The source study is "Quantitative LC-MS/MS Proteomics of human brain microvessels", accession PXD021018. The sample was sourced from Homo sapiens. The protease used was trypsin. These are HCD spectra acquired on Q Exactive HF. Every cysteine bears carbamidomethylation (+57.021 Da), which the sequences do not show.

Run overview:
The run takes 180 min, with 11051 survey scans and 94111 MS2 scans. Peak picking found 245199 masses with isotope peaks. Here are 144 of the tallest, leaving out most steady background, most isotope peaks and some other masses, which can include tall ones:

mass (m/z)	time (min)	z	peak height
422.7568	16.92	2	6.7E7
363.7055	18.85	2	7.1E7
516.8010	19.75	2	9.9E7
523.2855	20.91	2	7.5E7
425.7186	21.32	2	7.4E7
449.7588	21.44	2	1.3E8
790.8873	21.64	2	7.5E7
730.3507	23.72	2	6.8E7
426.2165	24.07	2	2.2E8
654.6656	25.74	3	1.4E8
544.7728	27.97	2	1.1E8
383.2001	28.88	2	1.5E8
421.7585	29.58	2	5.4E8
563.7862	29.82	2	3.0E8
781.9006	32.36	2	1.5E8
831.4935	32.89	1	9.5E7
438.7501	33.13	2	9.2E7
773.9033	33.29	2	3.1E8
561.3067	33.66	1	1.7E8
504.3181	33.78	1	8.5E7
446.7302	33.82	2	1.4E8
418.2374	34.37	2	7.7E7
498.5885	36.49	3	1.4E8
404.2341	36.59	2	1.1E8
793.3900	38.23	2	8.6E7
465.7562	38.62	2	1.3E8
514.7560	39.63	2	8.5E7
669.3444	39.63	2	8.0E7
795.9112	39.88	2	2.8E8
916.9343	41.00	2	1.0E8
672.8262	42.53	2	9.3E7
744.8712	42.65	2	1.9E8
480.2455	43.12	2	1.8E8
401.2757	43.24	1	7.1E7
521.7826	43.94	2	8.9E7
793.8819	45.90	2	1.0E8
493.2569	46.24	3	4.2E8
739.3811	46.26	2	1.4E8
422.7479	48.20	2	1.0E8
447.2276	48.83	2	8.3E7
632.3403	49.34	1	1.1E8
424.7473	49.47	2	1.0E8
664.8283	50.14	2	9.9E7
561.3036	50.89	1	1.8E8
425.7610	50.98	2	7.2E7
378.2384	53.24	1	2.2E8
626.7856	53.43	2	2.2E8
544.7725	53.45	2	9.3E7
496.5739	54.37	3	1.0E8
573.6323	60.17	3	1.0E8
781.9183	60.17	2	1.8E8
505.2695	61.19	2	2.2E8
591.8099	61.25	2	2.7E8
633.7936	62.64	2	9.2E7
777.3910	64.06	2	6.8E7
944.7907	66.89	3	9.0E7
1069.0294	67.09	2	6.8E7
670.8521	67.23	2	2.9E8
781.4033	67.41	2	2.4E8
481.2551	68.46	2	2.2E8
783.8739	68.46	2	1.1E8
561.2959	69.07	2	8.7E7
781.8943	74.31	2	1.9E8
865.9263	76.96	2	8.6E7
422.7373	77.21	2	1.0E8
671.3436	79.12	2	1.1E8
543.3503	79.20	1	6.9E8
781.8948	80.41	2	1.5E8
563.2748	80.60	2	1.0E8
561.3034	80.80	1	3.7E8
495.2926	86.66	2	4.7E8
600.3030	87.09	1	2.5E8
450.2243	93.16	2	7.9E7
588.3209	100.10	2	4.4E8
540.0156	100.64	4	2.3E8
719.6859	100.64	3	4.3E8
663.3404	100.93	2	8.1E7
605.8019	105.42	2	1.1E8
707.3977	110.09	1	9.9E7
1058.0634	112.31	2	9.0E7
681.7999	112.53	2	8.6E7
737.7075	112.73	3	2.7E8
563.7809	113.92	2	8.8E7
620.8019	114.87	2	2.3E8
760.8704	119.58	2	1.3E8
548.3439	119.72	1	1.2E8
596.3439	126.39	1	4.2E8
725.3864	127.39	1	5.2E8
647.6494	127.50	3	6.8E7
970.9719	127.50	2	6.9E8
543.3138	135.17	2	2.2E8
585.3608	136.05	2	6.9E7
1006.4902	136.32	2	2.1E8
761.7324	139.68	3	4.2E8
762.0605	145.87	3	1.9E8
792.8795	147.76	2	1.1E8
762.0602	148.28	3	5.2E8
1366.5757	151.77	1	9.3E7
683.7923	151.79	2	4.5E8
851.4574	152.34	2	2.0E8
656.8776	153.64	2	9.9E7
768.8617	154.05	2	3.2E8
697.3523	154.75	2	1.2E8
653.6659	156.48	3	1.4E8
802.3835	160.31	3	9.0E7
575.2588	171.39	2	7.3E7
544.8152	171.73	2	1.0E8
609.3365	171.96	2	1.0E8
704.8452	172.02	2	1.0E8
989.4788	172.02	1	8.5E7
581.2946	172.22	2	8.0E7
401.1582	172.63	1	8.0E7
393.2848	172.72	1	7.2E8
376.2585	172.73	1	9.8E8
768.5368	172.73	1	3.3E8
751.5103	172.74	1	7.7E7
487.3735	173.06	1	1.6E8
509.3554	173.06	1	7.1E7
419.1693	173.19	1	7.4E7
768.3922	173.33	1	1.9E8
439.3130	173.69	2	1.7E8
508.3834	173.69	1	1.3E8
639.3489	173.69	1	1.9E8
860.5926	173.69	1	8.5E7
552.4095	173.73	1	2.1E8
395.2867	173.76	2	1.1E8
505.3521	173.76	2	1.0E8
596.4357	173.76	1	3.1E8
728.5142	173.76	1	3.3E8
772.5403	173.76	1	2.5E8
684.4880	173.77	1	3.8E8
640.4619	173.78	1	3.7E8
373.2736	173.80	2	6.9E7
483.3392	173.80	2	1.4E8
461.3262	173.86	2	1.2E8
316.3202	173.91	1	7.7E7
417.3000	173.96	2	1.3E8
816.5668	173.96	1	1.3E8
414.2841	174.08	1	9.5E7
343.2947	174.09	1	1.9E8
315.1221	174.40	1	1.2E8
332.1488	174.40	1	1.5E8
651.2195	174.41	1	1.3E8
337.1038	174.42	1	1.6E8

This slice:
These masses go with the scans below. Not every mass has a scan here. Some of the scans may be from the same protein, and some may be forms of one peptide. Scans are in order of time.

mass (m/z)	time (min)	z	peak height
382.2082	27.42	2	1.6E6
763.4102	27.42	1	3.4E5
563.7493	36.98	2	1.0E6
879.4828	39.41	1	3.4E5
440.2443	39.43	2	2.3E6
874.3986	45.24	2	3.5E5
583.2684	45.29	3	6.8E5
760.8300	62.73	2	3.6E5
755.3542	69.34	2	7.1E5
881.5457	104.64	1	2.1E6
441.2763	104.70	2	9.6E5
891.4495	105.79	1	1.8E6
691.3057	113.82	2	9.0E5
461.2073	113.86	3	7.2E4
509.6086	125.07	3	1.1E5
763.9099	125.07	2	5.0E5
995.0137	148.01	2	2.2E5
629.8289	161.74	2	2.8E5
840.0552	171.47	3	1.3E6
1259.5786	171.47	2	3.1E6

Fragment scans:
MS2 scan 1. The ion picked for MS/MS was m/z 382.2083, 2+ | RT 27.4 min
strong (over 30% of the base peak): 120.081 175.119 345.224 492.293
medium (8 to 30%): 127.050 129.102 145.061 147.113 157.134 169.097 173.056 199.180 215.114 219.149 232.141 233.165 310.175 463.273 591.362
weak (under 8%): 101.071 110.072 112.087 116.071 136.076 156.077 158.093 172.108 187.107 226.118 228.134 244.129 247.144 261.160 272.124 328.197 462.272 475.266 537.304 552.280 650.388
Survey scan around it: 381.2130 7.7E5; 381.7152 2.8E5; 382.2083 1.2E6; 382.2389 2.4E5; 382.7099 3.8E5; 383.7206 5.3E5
Peak identities: 175.119: y1+ +R, 232.141: y2+ +G, 345.224: y3+ +I, 492.293: y4+ +F, 591.362: y5+ +V, 173.056: b2+ +GD, 272.124: b3+ +V, 158.093: y1-NH3+, 215.114: y2-NH3+, 328.197: y3-NH3+, 475.266: y4-NH3+, 145.061: a2+, 244.129: a3+, 219.149: internal VF-CO, 233.165: internal FI-CO, 247.144: internal VF, 261.160: internal FI, 112.087: imm(R-NH3), 120.081: imm(F)
First choice: GDVFIGR (very strong)
From: Cathepsin D (CTSD, P07339)

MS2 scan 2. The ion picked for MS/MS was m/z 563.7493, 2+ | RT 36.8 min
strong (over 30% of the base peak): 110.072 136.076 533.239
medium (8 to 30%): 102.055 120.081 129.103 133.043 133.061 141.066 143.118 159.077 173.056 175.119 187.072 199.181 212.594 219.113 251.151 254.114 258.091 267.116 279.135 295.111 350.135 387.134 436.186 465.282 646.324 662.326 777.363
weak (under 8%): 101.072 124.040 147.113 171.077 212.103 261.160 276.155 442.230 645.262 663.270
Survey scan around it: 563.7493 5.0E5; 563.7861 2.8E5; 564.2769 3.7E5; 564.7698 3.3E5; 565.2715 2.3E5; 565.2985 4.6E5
Peak identities: 147.113: y1+ +K, 276.155: y2+ +E, 436.186: y3+ +C, 533.239: y4+ +P, 646.324: y5+ +I, 777.363: y6+ +M, 187.072: b2+ +GE, 350.135: b3+ +Y, 129.103: y1-H2O+, 159.077: a2+, 258.091: internal PC, 267.116: internal YM-CO, 295.111: internal YM, 387.134: internal PCE, 102.055: imm(E), 133.043: imm(C(cam)), 136.076: imm(Y)
First choice: GEYMIPCEK (very strong)
From: Cathepsin D (CTSD, P07339)

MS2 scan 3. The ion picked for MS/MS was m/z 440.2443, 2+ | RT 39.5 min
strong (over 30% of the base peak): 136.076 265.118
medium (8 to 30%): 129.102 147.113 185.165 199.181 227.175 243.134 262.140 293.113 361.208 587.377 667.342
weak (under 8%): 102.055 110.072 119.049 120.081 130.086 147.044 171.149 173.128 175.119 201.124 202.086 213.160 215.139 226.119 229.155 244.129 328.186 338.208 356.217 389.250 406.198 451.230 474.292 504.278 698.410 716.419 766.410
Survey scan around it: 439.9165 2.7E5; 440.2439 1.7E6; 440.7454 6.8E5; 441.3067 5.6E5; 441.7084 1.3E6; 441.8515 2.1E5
Peak identities: 147.113: y1+ +K, 262.140: y2+ +D, 361.208: y3+ +V, 474.292: y4+ +I, 587.377: y5+ +L, 716.419: y6+ +E, 293.113: b2+ +YE, 406.198: b3+ +L, 129.102: y1-H2O+, 130.086: y1-NH3+, 244.129: y2-H2O+, 698.410: y6-H2O+, 265.118: a2+, 185.165: internal IV-CO, 199.181: internal LI-CO, 213.160: internal IV, 215.139: internal EL-CO, 227.175: internal LI, 243.134: internal EL, 328.186: internal IVD, 338.208: internal ELI-H2O, 356.217: internal ELI, 102.055: imm(E), 136.076: imm(Y)
First choice: YELIVDK (very strong)
From: Laminin subunit alpha-4 (LAMA4, Q16363)

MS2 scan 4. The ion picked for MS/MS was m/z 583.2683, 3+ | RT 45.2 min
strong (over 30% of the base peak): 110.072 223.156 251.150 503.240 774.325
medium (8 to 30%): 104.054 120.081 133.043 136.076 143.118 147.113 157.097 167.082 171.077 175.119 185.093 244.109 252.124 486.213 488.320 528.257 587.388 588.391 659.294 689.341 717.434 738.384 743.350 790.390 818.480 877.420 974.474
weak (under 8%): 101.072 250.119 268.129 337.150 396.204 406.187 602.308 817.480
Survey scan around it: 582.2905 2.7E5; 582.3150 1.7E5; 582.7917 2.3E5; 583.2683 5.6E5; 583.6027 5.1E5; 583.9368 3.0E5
Peak identities: 175.119: y1+ +R, 406.187: y3+ +CA, 503.240: y4+ +P, 252.124: y4++, 602.308: y5+ +V, 689.341: y6+ +S, 790.390: y7+ +T, 877.420: y8+ +S, 974.474: y9+ +P, 251.150: b2+ +HI, 528.257: b4+ +YN, 659.294: b5+ +M, 774.325: b6+ +D, 486.213: y4-NH3+, 396.204: b3-H2O+, 223.156: a2+, 157.097: internal PS-CO, 167.082: internal PS-H2O, 185.093: internal PS, 104.054: imm(M), 110.072: imm(H), 133.043: imm(C(cam)), 136.076: imm(Y)
First choice: HIYNMDPSTSVPCAR (very strong)
From: Laminin subunit alpha-4 (LAMA4, Q16363)

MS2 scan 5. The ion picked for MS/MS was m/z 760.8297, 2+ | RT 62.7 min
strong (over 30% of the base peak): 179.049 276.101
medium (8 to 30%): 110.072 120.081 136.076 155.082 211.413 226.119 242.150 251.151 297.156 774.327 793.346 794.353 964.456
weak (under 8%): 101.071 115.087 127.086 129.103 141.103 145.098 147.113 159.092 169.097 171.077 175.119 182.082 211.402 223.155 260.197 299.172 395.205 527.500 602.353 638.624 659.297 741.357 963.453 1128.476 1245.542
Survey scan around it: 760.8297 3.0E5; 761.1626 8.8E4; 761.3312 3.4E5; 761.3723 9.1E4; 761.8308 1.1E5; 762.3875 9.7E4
Compared with scan 4, the neutral mass is about 227.14 Da lighter. The peaks in common include scan 4's b2+, b5+ and b6+. Shifted by that mass: that scan's y3+ to 179.049 (y1+ here), y4+ to 276.101 (y2+ here).
Peak identities: 179.049: y1+ +C, 276.101: y2+ +P, 251.151: b2+ +HI, 659.297: b5+ +YNM, 774.327: b6+ +D, 1128.476: b10-H2O+, 223.155: a2+, 110.072: imm(H), 136.076: imm(Y)
First choice: HIYNMDPSTSVPC (moderate)
From: Laminin subunit alpha-4 (LAMA4, Q16363), if the peptide is right

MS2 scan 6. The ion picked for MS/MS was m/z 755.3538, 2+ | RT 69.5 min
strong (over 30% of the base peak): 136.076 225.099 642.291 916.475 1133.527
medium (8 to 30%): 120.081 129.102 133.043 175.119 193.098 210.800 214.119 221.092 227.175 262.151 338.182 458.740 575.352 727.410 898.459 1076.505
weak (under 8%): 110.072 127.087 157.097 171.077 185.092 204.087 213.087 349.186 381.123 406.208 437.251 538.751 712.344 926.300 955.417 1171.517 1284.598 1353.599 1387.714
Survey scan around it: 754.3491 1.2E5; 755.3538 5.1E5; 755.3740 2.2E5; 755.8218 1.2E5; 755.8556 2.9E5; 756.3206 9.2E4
Peak identities: 175.119: y1+ +R, 262.151: y2+ +S, 575.352: y5+ +SLI, 916.475: y8+ +PED, 458.740: y8++, 1076.505: y9+ +C, 538.751: y9++, 1133.527: y10+ +G, 157.097: b2+ +GV, 214.119: b3+ +G, 898.459: y8-H2O+, 129.102: a2+, 193.098: internal GY-CO, 221.092: internal GY, 227.175: internal LI, 381.123: internal YGC, 133.043: imm(C(cam)), 136.076: imm(Y)
First choice: GVGYGCPEDSLISR (very strong)
From: Laminin subunit alpha-4 (LAMA4, Q16363)

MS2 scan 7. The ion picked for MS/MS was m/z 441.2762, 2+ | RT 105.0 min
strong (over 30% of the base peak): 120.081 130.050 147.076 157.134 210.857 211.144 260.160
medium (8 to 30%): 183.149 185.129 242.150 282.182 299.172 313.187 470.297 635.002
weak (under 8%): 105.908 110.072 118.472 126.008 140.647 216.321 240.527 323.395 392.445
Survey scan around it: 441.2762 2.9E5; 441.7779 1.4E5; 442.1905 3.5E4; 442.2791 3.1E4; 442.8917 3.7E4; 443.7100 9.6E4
Peak identities: 147.076: y1+ +Q, 260.160: y2+ +I, 470.297: y4+ +PL, 185.129: b2+ +AI, 242.150: b3+ +G, 313.187: b4+ +A, 130.050: y1-NH3+, 157.134: a2+, 183.149: internal PL-CO, 211.144: internal PL
First choice: AIGAVPLIQ (very strong)
From: Cathepsin D (CTSD, P07339)

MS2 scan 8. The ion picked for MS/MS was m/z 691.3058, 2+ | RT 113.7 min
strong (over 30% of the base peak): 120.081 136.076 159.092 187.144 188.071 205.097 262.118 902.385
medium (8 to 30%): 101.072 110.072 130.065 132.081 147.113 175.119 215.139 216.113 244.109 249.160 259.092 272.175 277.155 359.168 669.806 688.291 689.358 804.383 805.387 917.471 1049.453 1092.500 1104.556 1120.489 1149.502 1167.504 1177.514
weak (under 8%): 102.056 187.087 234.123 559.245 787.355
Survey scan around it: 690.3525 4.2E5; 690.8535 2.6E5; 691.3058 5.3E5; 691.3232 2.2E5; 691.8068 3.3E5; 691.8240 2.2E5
Peak identities: 205.097: y1+ +W, 262.118: y2+ +G, 359.168: b3+ +RSD, 559.245: b5+ +AE, 688.291: b6+ +E, 787.355: b7+ +V, 902.385: b8+ +D, 1049.453: b9+ +F, 1120.489: b10+ +A, 1177.514: b11+ +G, 187.087: y1-H2O+, 244.109: y2-H2O+, 1092.500: a10+, 259.092: internal EE, 102.056: imm(E), 120.081: imm(F), 159.092: imm(W)
First choice: RSDAEEVDFAGW (very strong)
From: Dual specificity mitogen-activated protein kinase kinase 1 (MAP2K1, Q02750)

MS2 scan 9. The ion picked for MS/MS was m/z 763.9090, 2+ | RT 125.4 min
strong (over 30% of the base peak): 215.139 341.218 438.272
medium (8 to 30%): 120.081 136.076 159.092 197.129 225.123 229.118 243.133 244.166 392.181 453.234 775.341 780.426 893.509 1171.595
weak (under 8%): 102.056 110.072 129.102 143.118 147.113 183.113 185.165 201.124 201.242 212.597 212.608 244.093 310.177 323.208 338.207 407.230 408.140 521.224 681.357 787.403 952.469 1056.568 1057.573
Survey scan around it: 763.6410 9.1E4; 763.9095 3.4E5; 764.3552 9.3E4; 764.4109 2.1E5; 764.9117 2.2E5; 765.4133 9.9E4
Peak identities: 147.113: y1+ +K, 244.166: y2+ +P, 341.218: y3+ +P, 438.272: y4+ +P, 681.357: y6+ +NE, 780.426: y7+ +V, 893.509: y8+ +I, 1056.568: y9+ +Y, 1171.595: y10+ +D, 243.133: b2+ +EL, 129.102: y1-H2O+, 323.208: y3-H2O+, 225.123: b2-H2O+, 338.207: b3-H2O+, 453.234: b4-H2O+, 102.056: a1+, 215.139: a2+, 201.124: internal LD-CO, 229.118: internal LD, 244.093: internal NE, 392.181: internal LDY, 136.076: imm(Y), 1057.573: y9+ isotope
First choice: ELLDYIVNEPPPK (very strong)
From: Dual specificity mitogen-activated protein kinase kinase 1 (MAP2K1, Q02750) (or a close relative)

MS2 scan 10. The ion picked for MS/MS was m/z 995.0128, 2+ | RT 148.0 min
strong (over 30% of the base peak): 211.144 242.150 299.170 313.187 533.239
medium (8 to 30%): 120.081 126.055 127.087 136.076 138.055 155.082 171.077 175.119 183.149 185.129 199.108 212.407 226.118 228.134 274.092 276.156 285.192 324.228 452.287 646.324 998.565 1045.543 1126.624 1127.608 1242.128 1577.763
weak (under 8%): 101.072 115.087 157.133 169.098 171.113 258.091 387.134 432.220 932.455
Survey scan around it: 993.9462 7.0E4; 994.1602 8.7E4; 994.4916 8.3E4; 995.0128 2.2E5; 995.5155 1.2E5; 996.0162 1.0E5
Against scan 2, the neutral mass is about 862.53 Da heavier. The peaks in common include scan 2's y2+, y4+ and y5+.
Peak identities: 276.156: y2+ +EK, 533.239: y4+ +PC, 646.324: y5+ +I, 1577.763: y13+, 185.129: b2+ +AI, 242.150: b3+ +G, 313.187: b4+ +A, 157.133: a2+, 285.192: a4+, 228.134: internal GAV, 299.170: internal IQG, 324.228: internal PLI, 387.134: internal PCE, 452.287: internal PLIQ, 101.072: imm(Q), 136.076: imm(Y)
First choice: AIGAVPLIQGEYMIPCEK (strong)
From: Cathepsin D (CTSD, P07339)

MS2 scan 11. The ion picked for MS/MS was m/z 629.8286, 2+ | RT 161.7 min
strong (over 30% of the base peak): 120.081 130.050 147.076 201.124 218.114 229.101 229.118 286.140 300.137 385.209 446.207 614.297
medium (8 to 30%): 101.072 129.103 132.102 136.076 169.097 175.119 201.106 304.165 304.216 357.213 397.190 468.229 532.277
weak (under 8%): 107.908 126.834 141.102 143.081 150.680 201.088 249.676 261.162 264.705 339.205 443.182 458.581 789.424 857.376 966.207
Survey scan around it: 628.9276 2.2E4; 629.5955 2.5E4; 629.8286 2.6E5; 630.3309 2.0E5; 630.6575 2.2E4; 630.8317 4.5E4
Peak identities: 147.076: y1+ +Q, 218.114: y2+ +A, 446.207: y4+ +PM, 614.297: y6+ +PA, 229.118: b2+ +DL, 286.140: b3+ +G, 385.209: b4+ +V, 532.277: b5+ +F, 130.050: y1-NH3+, 201.088: y2-NH3+, 201.124: a2+, 357.213: a4+, 141.102: internal PA-CO, 169.097: internal PA, 201.106: internal PM-CO, 229.101: internal PM, 261.162: internal FI, 300.137: internal APM, 304.165: internal GVF, 397.190: internal PAPM, 468.229: internal PAPMA, 101.072: imm(Q), 120.081: imm(F)
First choice: DLGVFIPAPMAQ (very strong)
From: Eukaryotic translation initiation factor 4 gamma 2 (EIF4G2, P78344)

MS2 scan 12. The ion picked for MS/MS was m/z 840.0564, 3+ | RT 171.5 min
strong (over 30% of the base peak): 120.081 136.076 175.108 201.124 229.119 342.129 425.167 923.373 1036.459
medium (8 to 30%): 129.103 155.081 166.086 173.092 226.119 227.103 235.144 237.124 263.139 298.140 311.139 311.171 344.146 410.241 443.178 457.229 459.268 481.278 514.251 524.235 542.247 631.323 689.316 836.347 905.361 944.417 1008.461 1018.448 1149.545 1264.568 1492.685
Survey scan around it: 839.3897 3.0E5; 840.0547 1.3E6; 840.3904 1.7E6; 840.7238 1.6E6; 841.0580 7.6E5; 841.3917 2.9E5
Peak identities: 175.108: y2+ +VG, 836.347: b8+, 923.373: b9+ +S, 1036.459: b10+ +L, 1149.545: b11+ +L, 1264.568: b12+ +D, 1492.685: b14+ +LD, 1008.461: y9-H2O+, 298.140: b3-NH3+, 905.361: b9-H2O+, 1018.448: b10-H2O+, 201.124: internal SL, 227.103: internal PE, 229.119: internal LD, 235.144: internal YV-CO, 263.139: internal YV, 311.139: internal FY, 342.129: internal DPE, 344.146: internal DLD, 443.178: internal PEDT, 457.229: internal LDLD, 542.247: internal PEDTV, 689.316: internal PEDTVF, 120.081: imm(F), 136.076: imm(Y)
First choice: KGEFSGDDSLLDLDPEDTVFYVG (strong)
From: Laminin subunit alpha-4 (LAMA4, Q16363)

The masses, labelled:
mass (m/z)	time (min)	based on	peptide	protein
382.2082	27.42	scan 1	GDVFIGR	CTSD
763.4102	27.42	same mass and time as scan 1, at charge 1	GDVFIGR	CTSD
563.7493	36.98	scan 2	GEYMIPCEK	CTSD
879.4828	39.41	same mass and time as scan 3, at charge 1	YELIVDK	LAMA4
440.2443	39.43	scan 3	YELIVDK	LAMA4
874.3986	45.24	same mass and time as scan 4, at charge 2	HIYNMDPSTSVPCAR	LAMA4
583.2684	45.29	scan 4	HIYNMDPSTSVPCAR	LAMA4
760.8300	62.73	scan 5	HIYNMDPSTSVPC (uncertain)	LAMA4, if the peptide is right
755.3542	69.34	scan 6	GVGYGCPEDSLISR	LAMA4
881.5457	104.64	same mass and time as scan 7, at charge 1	AIGAVPLIQ	CTSD
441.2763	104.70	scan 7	AIGAVPLIQ	CTSD
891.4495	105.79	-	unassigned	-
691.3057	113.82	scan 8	RSDAEEVDFAGW	MAP2K1
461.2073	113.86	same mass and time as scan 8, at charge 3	RSDAEEVDFAGW	MAP2K1
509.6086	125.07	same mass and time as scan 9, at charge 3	ELLDYIVNEPPPK	MAP2K1 (or a close relative)
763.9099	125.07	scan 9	ELLDYIVNEPPPK	MAP2K1 (or a close relative)
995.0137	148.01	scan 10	AIGAVPLIQGEYMIPCEK	CTSD
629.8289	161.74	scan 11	DLGVFIPAPMAQ	EIF4G2
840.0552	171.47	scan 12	KGEFSGDDSLLDLDPEDTVFYVG	LAMA4
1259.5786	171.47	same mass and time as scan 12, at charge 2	KGEFSGDDSLLDLDPEDTVFYVG	LAMA4

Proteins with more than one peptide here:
- Scans 1, 2, 7 and 10: 4 peptides of Cathepsin D (CTSD, P07339). These scans cover residues 314-331 and 386-392 of its 412 residues.
- Scans 3, 4, 6 and 12: 4 peptides of Laminin subunit alpha-4 (LAMA4, Q16363). These scans cover residues 963-985, 1023-1037, 1222-1235 and 1324-1330 of its 1823 residues. Scan 5 may belong here too.
- Scans 8 and 9: 2 peptides of Dual specificity mitogen-activated protein kinase kinase 1 (MAP2K1, Q02750). These scans cover residues 312-324 and 363-374 of its 393 residues. 1 of the peptides could also come from a close relative.